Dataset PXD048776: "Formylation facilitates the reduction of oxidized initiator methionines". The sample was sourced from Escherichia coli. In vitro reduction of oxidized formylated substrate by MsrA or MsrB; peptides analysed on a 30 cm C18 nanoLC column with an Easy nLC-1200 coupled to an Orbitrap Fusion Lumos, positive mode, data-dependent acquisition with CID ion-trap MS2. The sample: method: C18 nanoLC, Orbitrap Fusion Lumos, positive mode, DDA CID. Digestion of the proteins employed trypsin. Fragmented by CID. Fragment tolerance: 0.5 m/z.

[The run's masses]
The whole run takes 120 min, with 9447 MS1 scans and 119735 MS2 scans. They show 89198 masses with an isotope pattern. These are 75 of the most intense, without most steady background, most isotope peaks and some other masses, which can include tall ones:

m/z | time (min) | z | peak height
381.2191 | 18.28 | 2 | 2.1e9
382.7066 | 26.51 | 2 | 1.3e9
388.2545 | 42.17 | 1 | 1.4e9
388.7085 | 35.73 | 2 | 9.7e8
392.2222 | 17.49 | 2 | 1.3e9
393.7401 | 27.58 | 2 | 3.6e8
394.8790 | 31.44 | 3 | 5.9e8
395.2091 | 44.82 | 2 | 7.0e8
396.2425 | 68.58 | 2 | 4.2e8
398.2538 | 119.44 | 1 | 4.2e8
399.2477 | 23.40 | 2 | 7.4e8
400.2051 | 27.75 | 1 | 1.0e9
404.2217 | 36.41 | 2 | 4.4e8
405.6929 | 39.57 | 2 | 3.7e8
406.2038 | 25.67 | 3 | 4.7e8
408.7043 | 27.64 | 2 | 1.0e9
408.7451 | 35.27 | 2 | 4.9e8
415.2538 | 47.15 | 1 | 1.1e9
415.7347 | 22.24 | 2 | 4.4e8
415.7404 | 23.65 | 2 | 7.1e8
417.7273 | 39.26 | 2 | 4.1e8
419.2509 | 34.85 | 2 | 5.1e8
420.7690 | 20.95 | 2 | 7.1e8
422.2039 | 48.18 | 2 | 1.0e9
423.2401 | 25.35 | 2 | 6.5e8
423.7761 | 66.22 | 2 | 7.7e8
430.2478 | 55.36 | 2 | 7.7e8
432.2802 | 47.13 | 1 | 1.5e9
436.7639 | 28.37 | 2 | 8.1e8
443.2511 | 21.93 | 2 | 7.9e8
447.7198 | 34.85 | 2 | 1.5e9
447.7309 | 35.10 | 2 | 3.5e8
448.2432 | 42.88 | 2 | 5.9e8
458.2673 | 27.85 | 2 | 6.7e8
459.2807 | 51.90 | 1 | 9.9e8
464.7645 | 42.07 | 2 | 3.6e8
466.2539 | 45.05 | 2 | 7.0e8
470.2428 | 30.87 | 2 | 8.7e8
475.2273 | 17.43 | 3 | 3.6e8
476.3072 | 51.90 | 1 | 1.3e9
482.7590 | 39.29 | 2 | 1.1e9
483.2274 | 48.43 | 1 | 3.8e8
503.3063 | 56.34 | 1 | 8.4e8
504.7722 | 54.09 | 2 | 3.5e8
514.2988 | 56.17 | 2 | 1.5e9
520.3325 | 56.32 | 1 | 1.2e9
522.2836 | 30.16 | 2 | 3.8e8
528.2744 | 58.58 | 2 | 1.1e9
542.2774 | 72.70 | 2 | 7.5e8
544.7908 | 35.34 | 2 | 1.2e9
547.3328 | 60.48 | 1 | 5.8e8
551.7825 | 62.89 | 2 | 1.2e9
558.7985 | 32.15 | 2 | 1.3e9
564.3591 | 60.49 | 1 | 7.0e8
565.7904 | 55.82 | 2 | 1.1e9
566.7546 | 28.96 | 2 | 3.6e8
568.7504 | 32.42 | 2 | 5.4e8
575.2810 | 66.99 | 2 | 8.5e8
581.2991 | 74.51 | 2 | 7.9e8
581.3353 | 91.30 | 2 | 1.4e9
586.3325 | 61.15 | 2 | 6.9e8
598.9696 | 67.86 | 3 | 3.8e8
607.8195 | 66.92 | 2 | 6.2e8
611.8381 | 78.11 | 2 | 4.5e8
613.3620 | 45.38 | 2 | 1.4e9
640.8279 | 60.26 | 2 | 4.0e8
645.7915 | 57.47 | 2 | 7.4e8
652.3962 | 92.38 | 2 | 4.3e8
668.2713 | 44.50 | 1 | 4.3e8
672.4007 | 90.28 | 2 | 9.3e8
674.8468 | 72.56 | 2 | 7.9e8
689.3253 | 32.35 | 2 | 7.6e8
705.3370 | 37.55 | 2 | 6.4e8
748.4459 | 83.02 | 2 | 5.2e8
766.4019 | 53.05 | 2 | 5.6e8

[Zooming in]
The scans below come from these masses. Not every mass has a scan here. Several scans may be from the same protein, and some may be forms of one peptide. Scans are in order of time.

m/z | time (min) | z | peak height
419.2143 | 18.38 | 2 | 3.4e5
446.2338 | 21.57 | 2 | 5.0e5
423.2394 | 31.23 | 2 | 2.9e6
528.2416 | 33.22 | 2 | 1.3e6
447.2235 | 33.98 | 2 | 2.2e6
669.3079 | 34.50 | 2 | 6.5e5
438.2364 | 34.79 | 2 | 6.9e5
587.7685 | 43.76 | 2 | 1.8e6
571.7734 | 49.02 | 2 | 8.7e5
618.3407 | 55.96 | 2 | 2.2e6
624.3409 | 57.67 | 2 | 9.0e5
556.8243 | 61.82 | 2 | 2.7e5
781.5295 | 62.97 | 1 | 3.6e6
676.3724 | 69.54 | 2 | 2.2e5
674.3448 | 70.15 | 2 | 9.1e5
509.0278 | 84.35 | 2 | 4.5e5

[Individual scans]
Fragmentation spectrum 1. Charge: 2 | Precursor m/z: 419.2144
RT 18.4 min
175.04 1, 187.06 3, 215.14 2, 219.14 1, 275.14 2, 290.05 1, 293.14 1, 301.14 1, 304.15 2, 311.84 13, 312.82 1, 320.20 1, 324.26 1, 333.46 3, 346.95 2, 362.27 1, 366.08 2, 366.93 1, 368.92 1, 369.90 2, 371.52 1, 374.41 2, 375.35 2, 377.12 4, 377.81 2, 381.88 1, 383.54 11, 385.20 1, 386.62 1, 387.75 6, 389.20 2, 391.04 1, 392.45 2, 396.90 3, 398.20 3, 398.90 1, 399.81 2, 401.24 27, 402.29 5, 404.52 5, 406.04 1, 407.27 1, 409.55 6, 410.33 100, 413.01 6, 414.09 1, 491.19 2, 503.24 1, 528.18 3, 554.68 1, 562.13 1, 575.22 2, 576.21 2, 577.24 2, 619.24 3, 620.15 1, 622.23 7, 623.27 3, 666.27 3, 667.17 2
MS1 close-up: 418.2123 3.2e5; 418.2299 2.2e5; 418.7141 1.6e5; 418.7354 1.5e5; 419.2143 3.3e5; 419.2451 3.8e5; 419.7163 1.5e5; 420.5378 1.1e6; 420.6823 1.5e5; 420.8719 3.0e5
Fragment assignments: 410.33 = parent-H2O²⁺ | 491.19 = y(4) | 619.24 = y(5) | 620.15 = y(5) 13C
Match: FAQSQTR
Match probability: 0.90
Close rivals: none in contention

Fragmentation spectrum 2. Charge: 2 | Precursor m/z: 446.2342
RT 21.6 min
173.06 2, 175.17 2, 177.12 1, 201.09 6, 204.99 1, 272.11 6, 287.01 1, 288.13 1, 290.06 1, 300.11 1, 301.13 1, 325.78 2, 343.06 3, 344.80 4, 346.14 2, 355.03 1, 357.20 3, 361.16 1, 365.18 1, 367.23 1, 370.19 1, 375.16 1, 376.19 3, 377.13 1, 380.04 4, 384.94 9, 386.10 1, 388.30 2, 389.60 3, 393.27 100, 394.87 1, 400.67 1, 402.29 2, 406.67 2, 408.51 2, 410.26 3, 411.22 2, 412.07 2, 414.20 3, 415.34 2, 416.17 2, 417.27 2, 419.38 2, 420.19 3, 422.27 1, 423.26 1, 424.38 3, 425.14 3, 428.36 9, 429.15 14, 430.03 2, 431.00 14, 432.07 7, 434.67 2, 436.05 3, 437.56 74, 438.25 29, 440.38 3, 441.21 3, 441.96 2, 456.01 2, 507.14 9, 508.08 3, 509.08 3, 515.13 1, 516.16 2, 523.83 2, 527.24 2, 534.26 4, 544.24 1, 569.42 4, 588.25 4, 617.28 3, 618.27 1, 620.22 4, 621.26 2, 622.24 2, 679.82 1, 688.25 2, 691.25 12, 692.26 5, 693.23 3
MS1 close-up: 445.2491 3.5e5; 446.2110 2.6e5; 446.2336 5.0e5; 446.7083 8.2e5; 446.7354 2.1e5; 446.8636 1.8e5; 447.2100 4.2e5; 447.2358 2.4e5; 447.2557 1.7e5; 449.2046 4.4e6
Fragment assignments: 173.06 = a(2) | 201.09 = b(2) | 272.11 = b(3) | 384.94 = b(4) | 386.10 = b(4) 13C | 436.05 = y(4) | 437.56 = parent-H2O²⁺ | 507.14 = y(5) | 508.08 = y(5) 13C | 509.08 = b(6)-H2O | 620.22 = y(6) | 621.26 = y(6) 13C | 691.25 = y(7) | 692.26 = y(7) 13C
Match: AEAIAAAM(+15.99)K
Match probability: 0.98
Close rivals: none in contention

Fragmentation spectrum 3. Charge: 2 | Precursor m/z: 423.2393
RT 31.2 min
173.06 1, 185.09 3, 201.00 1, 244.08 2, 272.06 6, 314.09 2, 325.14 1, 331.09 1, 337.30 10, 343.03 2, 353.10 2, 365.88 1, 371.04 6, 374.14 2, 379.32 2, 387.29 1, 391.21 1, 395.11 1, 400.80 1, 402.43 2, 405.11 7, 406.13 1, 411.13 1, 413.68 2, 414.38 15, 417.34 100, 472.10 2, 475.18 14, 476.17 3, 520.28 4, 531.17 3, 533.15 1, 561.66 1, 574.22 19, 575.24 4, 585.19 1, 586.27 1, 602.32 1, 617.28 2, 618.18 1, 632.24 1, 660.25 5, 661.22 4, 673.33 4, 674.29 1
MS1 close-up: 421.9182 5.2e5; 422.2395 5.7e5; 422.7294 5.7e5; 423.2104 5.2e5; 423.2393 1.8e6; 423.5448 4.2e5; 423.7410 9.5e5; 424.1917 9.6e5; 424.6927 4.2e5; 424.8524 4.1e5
Fragment assignments: 272.06 = b(3) | 337.30 = y(6)²⁺ | 353.10 = b(4)-H2O | 371.04 = b(4) | 374.14 = y(3) | 414.38 = parent-H2O²⁺ | 475.18 = y(4) | 476.17 = y(4) 13C | 574.22 = y(5) | 575.24 = y(5) 13C | 673.33 = y(6) | 674.29 = y(6) 13C
Match: GDVVTNIK
Match probability: 0.98
Close rivals: none in contention

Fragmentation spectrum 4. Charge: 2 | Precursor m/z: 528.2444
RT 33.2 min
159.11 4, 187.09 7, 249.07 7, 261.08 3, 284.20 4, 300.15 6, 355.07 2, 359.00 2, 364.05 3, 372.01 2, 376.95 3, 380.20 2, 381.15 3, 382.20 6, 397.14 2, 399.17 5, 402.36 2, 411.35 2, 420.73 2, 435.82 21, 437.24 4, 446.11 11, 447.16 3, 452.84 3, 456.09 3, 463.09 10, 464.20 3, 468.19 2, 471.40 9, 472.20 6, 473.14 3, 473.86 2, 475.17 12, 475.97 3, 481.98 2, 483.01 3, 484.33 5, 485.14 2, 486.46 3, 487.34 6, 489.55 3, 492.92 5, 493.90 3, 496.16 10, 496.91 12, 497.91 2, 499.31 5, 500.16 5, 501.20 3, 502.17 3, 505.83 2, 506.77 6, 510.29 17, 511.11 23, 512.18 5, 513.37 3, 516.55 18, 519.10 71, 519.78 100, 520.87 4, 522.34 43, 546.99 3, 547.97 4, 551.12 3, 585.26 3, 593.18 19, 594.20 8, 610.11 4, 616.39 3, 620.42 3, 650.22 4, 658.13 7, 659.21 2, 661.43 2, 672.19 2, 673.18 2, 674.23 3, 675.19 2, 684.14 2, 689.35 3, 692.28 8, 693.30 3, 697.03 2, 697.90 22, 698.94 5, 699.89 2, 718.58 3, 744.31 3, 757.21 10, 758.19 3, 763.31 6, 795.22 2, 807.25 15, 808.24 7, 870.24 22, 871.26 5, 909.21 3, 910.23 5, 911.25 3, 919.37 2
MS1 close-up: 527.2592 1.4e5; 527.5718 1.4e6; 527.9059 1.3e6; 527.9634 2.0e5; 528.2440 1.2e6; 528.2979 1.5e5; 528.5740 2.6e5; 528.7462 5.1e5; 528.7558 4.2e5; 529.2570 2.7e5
Fragment assignments: 249.07 = b(2) | 261.08 = y(2) | 364.05 = b(3) | 446.11 = y(4) | 447.16 = y(4) 13C | 463.09 = b(4) | 464.20 = b(4) 13C | 519.10 = parent-H2O²⁺ | 593.18 = y(5) | 594.20 = y(5) 13C | 610.11 = b(5) | 692.28 = y(6) | 693.30 = y(6) 13C | 795.22 = b(7) | 807.25 = y(7) | 808.24 = y(7) 13C | 909.21 = b(8)
Match: M(+15.99)TDVFNANK
Match probability: 0.99
Close rivals: none in contention

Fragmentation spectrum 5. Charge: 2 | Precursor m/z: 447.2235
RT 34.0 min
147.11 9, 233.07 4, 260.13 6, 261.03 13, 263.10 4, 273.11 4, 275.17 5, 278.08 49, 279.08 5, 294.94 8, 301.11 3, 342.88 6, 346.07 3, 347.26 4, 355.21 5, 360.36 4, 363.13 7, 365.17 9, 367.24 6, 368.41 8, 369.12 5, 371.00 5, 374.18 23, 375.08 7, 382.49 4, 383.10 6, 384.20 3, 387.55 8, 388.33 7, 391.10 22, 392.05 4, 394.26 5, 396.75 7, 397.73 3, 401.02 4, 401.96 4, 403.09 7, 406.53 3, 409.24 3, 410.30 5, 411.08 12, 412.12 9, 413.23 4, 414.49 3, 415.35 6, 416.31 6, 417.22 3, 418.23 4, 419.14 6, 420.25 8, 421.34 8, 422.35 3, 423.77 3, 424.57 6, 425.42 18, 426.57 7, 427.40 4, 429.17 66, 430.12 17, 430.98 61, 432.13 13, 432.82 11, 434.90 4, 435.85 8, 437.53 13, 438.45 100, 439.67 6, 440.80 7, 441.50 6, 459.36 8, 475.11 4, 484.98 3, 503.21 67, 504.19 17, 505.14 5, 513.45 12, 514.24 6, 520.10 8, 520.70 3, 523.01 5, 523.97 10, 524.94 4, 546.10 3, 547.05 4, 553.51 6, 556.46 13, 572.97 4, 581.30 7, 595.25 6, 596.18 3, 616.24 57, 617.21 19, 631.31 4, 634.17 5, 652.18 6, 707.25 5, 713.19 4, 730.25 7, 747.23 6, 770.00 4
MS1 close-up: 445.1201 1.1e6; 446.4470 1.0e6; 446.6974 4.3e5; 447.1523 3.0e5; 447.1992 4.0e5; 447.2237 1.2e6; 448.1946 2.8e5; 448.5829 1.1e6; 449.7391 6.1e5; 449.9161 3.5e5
Fragment assignments: 147.11 = y(1) | 260.13 = y(2) | 261.03 = b(2)-NH3 | 278.08 = b(2) | 363.13 = a(3) | 374.18 = y(3) | 375.08 = y(3) 13C | 391.10 = b(3) | 392.05 = b(3) 13C | 438.45 = parent-H2O²⁺ | 503.21 = y(4) | 504.19 = y(4) 13C | 520.10 = b(4) | 616.24 = y(5) | 634.17 = b(5) | 747.23 = b(6)
Match: M(+31.99)NIENLK
Match probability: 0.90
Close rivals: none in contention

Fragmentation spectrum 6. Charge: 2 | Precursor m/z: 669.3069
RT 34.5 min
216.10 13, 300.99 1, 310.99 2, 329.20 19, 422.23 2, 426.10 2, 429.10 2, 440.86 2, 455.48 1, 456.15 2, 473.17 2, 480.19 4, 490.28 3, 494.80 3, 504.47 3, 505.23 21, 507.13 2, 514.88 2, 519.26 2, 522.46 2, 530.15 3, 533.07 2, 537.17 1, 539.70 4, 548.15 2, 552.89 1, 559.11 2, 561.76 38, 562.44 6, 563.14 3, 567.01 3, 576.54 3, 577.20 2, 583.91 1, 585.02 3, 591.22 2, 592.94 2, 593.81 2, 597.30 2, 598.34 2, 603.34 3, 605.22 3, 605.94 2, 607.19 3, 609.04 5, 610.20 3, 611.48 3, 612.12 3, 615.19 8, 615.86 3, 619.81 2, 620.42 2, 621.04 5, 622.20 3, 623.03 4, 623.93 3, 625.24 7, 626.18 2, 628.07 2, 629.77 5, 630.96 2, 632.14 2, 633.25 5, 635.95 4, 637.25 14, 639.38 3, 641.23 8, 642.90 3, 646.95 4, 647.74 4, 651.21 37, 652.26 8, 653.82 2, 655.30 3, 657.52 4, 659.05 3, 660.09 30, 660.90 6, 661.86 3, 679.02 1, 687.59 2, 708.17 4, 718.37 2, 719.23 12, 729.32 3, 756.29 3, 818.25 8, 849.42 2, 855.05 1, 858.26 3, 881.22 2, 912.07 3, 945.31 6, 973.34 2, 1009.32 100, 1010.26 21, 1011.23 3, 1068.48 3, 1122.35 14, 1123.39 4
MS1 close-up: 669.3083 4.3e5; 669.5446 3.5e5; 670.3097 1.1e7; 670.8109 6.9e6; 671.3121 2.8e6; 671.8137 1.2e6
Fragment assignments: 216.10 = b(2) | 310.99 = b(3)-H2O | 329.20 = b(3) | 480.19 = y(4) | 505.23 = y(9)²⁺ | 561.76 = y(10)²⁺ | 609.04 = y(5) | 610.20 = y(5) 13C | 612.12 = b(6)-H2O | 660.09 = parent-H2O²⁺ | 708.17 = y(6) | 729.32 = b(7) | 858.26 = b(8) | 1009.32 = y(9) | 1010.26 = y(9) 13C | 1122.35 = y(10) | 1123.39 = y(10) 13C
Match: SQLPGM(+15.99)VEDAM(+15.99)K
Match probability: 0.99
Close rivals: none in contention

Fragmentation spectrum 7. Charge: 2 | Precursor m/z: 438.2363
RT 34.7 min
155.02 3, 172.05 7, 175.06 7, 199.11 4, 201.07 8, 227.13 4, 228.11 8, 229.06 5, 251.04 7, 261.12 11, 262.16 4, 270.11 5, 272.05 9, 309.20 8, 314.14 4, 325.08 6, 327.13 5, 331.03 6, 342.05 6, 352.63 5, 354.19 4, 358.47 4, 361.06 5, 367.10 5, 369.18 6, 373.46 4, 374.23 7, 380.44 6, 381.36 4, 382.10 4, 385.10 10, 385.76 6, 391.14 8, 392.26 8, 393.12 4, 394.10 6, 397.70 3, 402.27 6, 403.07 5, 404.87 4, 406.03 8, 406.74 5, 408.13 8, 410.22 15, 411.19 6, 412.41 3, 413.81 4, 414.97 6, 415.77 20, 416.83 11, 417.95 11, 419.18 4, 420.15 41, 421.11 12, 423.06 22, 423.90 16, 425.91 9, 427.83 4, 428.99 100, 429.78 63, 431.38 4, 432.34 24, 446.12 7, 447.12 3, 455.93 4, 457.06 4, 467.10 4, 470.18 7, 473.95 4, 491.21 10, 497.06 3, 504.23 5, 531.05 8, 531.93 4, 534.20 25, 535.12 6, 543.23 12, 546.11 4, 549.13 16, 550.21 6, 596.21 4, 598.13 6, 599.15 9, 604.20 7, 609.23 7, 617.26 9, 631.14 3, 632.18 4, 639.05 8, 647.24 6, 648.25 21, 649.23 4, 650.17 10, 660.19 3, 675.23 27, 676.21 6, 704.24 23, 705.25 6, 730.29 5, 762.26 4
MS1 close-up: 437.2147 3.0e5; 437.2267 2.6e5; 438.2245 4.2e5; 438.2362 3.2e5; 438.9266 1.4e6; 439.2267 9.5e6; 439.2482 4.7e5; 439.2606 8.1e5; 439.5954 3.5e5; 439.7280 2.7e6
Against scan 2, the neutral mass is about 16.00 Da lighter. Recurring here: scan 2's b(2), b(3) and b(4). Shifted by that mass: scan 2's y(4) to 420.15, y(5) to 491.21, y(7) to 675.23.
Fragment assignments: 201.07 = b(2) | 272.05 = b(3) | 367.10 = b(4)-H2O | 385.10 = b(4) | 420.15 = y(4) | 421.11 = y(4) 13C | 428.99 = parent-H2O²⁺ | 491.21 = y(5) | 675.23 = y(7) | 676.21 = y(7) 13C
Match: AEAIAAAMK
Match probability: 0.95
Close rivals: none in contention

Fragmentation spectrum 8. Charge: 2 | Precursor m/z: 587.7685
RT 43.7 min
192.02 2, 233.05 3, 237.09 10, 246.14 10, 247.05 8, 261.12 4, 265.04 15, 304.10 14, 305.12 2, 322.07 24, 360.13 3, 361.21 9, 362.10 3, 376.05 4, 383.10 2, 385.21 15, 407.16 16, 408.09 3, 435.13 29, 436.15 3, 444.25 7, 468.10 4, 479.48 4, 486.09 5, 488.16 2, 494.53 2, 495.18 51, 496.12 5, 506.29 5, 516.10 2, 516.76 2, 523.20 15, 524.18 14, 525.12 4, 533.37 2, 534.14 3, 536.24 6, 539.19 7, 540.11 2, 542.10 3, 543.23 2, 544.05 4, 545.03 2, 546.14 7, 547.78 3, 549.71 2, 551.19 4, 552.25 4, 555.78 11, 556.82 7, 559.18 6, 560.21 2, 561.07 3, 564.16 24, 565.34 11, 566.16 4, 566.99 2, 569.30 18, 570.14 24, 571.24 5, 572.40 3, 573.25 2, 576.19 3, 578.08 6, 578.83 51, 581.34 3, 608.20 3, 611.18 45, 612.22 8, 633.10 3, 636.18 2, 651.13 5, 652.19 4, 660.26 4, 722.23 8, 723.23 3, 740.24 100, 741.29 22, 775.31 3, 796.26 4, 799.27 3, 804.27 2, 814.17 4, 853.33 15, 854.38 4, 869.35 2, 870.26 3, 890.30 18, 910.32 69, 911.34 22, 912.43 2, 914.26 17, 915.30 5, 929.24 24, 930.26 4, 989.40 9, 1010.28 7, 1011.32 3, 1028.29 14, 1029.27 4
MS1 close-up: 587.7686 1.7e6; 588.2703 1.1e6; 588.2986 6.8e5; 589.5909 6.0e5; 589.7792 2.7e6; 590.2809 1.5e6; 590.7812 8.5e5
Fragment assignments: 237.09 = a(2) | 246.14 = y(2) | 265.04 = b(2) | 304.10 = b(3)-H2O | 322.07 = b(3) | 361.21 = y(3) | 362.10 = y(3) 13C | 407.16 = a(4) | 435.13 = b(4) | 436.15 = b(4) 13C | 524.18 = y(4) | 525.12 = y(4) 13C | 546.14 = b(5)-H2O | 564.16 = b(5) | 565.34 = b(5) 13C | 578.83 = parent-H2O²⁺ | 611.18 = y(5) | 612.22 = y(5) 13C | 633.10 = b(6)-H2O | 651.13 = b(6) | 722.23 = y(6)-H2O | 740.24 = y(6) | 741.29 = y(6) 13C | 796.26 = b(7)-H2O | 814.17 = b(7) | 853.33 = y(7) | 854.38 = y(7) 13C | 910.32 = y(8) | 911.34 = y(8) 13C | 929.24 = b(8) | 930.26 = b(8) 13C | 1010.28 = b(9)-H2O | 1028.29 = b(9) | 1029.27 = b(9) 13C
Match: M(+31.99)TGLESYDVK
Match probability: 0.90
Close rivals: none in contention

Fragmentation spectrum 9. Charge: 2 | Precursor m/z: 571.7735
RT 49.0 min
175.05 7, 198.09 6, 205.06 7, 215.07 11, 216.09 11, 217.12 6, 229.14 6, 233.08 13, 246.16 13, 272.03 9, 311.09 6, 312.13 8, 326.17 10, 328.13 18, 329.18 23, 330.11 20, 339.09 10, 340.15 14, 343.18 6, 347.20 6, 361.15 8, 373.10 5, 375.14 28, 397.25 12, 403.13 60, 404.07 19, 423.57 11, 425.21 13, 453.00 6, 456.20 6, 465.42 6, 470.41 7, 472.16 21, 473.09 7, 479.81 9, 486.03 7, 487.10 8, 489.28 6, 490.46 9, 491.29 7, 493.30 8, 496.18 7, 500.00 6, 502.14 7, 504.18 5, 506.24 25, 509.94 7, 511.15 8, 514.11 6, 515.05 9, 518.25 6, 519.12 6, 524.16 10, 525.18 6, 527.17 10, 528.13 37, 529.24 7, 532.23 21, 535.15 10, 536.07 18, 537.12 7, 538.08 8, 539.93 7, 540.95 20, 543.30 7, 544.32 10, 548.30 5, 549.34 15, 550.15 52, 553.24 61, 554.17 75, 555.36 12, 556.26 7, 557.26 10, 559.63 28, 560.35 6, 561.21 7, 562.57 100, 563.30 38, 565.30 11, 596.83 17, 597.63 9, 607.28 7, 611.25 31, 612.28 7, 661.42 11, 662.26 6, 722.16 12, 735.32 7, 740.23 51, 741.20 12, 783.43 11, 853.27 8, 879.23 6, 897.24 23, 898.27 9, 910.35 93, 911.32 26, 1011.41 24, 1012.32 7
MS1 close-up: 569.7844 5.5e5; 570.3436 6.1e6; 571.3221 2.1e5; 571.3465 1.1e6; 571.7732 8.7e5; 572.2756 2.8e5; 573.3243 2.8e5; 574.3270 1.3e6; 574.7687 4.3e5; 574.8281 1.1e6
Compared with scan 8, this peptide measures about 31.99 Da lighter. Recurring here: scan 8's y(2), y(3), y(4), y(5), y(6), y(7) and y(8). Shifted by that mass: that scan's b(2) to 233.08, b(4) to 403.13, b(5) to 532.23, b(8) to 897.24.
Fragment assignments: 205.06 = a(2) | 215.07 = b(2)-H2O | 229.14 = y(2)-NH3 | 233.08 = b(2) | 246.16 = y(2) | 272.03 = b(3)-H2O | 343.18 = y(3)-H2O | 361.15 = y(3) | 375.14 = a(4) | 403.13 = b(4) | 404.07 = b(4) 13C | 504.18 = a(5) | 506.24 = y(9)²⁺ or y(4)-H2O | 514.11 = b(5)-H2O | 524.16 = y(4) | 532.23 = b(5) | 562.57 = parent-H2O²⁺ | 611.25 = y(5) | 612.28 = y(5) 13C | 740.23 = y(6) | 741.20 = y(6) 13C | 853.27 = y(7) | 879.23 = b(8)-H2O | 897.24 = b(8) | 898.27 = b(8) 13C | 910.35 = y(8) | 911.32 = y(8) 13C | 1011.41 = y(9) | 1012.32 = y(9) 13C
Match: MTGLESYDVK
Match probability: 0.99
Close rivals: none in contention

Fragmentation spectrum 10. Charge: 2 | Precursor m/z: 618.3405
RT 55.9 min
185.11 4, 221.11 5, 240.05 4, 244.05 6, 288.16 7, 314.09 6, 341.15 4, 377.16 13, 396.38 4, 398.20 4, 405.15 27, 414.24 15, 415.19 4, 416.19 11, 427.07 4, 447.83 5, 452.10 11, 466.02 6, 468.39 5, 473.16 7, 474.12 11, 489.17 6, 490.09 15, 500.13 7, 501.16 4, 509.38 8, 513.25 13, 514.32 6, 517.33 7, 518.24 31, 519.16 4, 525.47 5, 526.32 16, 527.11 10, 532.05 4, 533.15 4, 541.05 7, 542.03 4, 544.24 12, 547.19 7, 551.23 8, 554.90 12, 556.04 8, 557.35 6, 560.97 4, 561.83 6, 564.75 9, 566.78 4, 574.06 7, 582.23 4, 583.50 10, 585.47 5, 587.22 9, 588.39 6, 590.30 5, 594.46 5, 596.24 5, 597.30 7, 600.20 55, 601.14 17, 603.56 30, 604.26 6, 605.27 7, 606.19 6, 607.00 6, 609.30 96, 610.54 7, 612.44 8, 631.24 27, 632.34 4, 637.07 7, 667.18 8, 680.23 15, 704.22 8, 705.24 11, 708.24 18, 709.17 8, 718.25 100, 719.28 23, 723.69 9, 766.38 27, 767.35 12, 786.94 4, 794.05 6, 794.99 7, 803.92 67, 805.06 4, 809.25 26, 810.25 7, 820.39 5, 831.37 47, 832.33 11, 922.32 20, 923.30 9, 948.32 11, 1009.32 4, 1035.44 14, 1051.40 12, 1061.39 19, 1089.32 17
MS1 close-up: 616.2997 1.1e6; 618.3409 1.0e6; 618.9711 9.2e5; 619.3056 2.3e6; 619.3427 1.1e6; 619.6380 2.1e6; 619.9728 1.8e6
Fragment assignments: 240.05 = b(3)-H2O | 288.16 = y(2) | 377.16 = a(4) | 398.20 = y(3)-H2O | 405.15 = b(4) | 416.19 = y(3) | 500.13 = b(5)-H2O | 518.24 = b(5) | 519.16 = b(5) 13C | 544.24 = y(4) | 587.22 = b(6)-H2O | 605.27 = b(6) | 609.30 = parent-H2O²⁺ | 631.24 = y(5) | 632.34 = y(5) 13C | 718.25 = y(6) | 719.28 = y(6) 13C | 820.39 = b(8) | 831.37 = y(7) | 832.33 = y(7) 13C | 948.32 = b(9) | 1035.44 = y(9) | 1061.39 = b(10)
Match: LSGFISSQQIR
Match probability: 0.99
Close rivals: none in contention

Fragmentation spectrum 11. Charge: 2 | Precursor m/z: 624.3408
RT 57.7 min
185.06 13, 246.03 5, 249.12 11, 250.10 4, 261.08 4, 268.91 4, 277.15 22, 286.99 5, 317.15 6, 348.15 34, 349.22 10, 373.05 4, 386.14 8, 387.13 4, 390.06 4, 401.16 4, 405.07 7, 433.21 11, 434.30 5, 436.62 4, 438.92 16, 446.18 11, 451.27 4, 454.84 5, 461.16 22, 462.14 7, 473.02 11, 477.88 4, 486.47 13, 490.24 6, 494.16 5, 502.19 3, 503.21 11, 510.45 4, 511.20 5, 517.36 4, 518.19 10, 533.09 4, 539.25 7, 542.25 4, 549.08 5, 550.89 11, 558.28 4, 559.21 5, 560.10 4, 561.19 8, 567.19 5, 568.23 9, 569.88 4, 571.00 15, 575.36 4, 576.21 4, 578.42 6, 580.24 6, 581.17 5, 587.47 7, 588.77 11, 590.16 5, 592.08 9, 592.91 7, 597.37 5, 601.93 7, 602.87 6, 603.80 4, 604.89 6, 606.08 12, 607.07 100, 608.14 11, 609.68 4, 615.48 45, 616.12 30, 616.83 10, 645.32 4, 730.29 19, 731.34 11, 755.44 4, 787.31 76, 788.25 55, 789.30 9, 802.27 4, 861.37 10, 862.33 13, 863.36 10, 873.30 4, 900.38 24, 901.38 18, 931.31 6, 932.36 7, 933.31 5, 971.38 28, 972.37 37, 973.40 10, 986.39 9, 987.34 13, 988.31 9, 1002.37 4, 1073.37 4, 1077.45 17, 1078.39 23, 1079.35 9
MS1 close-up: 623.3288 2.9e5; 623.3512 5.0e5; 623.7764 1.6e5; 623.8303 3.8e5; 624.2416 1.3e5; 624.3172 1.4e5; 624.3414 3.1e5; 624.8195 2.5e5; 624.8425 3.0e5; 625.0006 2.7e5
Fragment assignments: 246.03 = y(2) | 249.12 = a(2) | 277.15 = b(2) | 317.15 = y(3) | 348.15 = b(3) | 433.21 = a(4) | 446.18 = y(4) | 461.16 = b(4) | 462.14 = b(4) 13C | 486.47 = y(10)²⁺ | 490.24 = a(5) | 518.19 = b(5) | 542.25 = y(5)-NH3 | 559.21 = y(5) | 575.36 = b(6) | 615.48 = parent-H2O²⁺ | 730.29 = y(7) | 731.34 = y(7) 13C | 787.31 = y(8) | 802.27 = b(8) | 900.38 = y(9) | 901.38 = y(9) 13C | 931.31 = b(9) | 971.38 = y(10) | 1002.37 = b(10)
Match: IYAIGGNLEAAR
Match probability: 0.99
Close rivals: none in contention

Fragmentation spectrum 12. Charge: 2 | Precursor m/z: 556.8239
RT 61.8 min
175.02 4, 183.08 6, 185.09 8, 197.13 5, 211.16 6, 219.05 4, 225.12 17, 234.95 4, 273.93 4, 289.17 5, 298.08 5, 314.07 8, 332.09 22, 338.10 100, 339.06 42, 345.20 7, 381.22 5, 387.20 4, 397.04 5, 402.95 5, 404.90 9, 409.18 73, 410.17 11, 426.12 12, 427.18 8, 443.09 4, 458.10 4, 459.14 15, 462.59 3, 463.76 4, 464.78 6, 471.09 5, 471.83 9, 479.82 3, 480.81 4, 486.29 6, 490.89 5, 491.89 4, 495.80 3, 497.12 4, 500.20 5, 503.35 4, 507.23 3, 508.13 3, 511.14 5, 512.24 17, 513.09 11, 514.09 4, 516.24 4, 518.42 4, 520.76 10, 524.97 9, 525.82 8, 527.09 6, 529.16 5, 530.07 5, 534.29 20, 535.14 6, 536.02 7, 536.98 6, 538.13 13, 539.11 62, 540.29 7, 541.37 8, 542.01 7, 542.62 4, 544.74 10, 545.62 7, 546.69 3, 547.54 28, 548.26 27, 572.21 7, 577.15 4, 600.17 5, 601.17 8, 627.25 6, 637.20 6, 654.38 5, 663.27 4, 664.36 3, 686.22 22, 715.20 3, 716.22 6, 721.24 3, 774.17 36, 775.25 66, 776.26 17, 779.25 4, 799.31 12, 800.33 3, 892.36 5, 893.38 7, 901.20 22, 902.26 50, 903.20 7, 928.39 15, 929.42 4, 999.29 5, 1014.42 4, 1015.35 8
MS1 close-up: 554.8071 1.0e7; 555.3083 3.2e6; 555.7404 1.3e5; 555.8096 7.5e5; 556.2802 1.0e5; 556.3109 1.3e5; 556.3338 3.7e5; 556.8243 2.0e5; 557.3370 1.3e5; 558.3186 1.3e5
Fragment assignments: 175.02 = y(1) | 185.09 = b(2) | 273.93 = y(2) | 314.07 = b(3) | 345.20 = y(3) | 409.18 = b(4)-H2O | 410.17 = b(4)-H2O 13C | 459.14 = y(4) | 541.37 = b(5) | 547.54 = parent-H2O²⁺ | 572.21 = y(5) | 637.20 = b(6)-NH3 | 654.38 = b(6) | 686.22 = y(6) | 799.31 = y(7) | 800.33 = y(7) 13C | 928.39 = y(8) | 929.42 = y(8) 13C
Match: IAELNLNAVR
Match probability: 0.99
Close rivals: none in contention

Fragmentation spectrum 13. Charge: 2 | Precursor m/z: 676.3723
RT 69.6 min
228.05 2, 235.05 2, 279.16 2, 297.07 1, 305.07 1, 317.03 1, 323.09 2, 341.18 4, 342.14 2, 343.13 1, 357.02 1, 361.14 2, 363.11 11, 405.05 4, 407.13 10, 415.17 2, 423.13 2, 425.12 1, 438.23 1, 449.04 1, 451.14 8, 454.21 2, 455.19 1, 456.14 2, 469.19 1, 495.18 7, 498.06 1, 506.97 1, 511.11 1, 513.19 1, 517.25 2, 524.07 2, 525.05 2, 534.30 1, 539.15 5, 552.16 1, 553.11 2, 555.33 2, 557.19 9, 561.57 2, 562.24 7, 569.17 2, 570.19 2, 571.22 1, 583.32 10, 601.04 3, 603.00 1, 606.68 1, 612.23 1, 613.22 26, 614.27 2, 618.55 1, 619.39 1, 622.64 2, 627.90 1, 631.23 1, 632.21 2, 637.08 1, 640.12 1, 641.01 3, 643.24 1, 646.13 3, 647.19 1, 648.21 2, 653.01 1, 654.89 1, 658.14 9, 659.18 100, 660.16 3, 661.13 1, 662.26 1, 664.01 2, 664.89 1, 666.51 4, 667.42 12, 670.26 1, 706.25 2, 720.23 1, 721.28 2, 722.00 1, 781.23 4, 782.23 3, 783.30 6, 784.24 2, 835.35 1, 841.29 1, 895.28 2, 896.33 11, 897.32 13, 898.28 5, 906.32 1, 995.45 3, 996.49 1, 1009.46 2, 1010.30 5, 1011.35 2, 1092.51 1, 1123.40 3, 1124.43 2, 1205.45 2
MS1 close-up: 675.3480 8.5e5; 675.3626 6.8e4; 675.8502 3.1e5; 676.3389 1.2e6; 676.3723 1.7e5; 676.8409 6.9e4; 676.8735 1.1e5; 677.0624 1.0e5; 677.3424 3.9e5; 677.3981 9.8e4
Fragment assignments: 583.32 = y(10)²⁺ | 646.13 = y(5) | 647.19 = y(5) 13C | 667.42 = parent-H2O²⁺ | 783.30 = y(6) | 784.24 = y(6) 13C | 896.33 = y(7) | 995.45 = y(8) | 996.49 = y(8) 13C
Match: GEGLVLHEAWLK
Match probability: 0.90
Close rivals: none in contention

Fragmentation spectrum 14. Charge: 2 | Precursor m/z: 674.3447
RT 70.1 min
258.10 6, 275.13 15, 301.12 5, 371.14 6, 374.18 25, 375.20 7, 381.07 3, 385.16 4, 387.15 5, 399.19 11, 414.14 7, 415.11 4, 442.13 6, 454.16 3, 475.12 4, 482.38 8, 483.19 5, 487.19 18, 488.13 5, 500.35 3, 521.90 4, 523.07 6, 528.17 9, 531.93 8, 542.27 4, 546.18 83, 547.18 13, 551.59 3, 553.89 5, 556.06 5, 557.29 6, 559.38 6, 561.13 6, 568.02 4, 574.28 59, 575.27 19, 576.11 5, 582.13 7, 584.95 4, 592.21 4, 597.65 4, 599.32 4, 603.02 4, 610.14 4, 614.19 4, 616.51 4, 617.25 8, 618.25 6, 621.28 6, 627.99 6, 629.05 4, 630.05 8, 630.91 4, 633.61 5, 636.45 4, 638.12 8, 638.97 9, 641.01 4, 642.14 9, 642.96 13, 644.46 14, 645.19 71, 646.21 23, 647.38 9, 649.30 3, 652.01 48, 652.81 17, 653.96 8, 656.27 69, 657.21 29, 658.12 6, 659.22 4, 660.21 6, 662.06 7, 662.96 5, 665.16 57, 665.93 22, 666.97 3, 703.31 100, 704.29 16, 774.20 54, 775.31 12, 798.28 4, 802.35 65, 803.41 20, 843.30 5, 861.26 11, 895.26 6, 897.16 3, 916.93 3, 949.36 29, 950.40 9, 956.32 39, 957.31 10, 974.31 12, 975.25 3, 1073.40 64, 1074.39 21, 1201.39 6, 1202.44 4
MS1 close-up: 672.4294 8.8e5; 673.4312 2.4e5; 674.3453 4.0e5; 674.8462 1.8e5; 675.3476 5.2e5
Fragment assignments: 275.13 = y(2) | 371.14 = a(4) | 374.18 = y(3) | 375.20 = y(3) 13C | 381.07 = b(4)-H2O | 399.19 = b(4) | 487.19 = y(4) | 488.13 = y(4) 13C | 528.17 = b(5)-H2O | 546.18 = b(5) | 547.18 = b(5) 13C | 557.29 = y(5)-NH3 | 574.28 = y(5) | 575.27 = y(5) 13C | 617.25 = a(6) | 645.19 = b(6) | 646.21 = b(6) 13C | 665.16 = parent-H2O²⁺ | 703.31 = y(6) | 704.29 = y(6) 13C | 774.20 = b(7) | 775.31 = b(7) 13C | 802.35 = y(7) | 803.41 = y(7) 13C | 843.30 = b(8)-H2O | 861.26 = b(8) | 949.36 = y(8) | 950.40 = y(8) 13C | 956.32 = b(9)-H2O | 974.31 = b(9) | 975.25 = b(9) 13C | 1073.40 = b(10) | 1074.39 = b(10) 13C | 1201.39 = b(11) | 1202.44 = b(11) 13C
Match: (-17.03)-QSSLM(+15.99)VESLVQK
Match probability: 0.99
Close rivals: none in contention

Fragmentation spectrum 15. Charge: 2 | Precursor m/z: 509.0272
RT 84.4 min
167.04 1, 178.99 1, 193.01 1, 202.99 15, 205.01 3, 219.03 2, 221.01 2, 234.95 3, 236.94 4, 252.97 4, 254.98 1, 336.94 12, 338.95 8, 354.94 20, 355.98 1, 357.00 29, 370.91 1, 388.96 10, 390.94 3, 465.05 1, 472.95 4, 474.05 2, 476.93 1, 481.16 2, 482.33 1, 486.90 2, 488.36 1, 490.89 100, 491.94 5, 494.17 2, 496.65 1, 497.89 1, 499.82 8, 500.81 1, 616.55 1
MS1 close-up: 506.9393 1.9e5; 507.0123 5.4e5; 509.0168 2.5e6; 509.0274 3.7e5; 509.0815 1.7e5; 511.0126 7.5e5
Fragment assignments: none
Match: unknown

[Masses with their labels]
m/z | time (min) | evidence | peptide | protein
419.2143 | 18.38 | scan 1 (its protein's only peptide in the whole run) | FAQSQTR | yedK (rests on one peptide)
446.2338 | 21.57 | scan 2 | AEAIAAAM(+15.99)K | lsrR
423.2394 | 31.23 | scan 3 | GDVVTNIK | lsrR
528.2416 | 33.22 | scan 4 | M(+15.99)TDVFNANK | lolE
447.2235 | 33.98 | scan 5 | M(+31.99)NIENLK | gnsB
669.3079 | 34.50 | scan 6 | SQLPGM(+15.99)VEDAM(+15.99)K | frmA
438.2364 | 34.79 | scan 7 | AEAIAAAMK | lsrR
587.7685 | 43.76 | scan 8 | M(+31.99)TGLESYDVK | gnsB (or a close relative)
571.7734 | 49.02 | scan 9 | MTGLESYDVK | gnsB (or a close relative)
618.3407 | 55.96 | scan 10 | LSGFISSQQIR | lsrR
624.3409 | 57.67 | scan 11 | IYAIGGNLEAAR | xylH
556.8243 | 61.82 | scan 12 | IAELNLNAVR | mtnN
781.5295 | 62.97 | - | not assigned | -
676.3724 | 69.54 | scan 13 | GEGLVLHEAWLK | yfaY
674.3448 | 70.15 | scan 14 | (-17.03)-QSSLM(+15.99)VESLVQK | mtnN
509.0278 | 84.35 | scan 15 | not assigned | -

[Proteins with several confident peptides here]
- Scans 2, 3, 7 and 10: 3 peptides of Transcriptional regulator LsrR (lsrR, P76141). These scans cover residues 135-145, 253-260 and 289-297 of its 317 residues.
- Scans 5, 8 and 9: 2 peptides of Protein GnsB (gnsB, P77695). These scans cover residues 1-7 and 44-53 of its 57 residues. 1 of the peptides could also come from a close relative.
- Scans 12 and 14: 2 peptides of 5'-methylthioadenosine/S-adenosylhomocysteine nucleosidase (mtnN, P0AF14). These scans cover residues 133-142 and 217-228 of its 232 residues.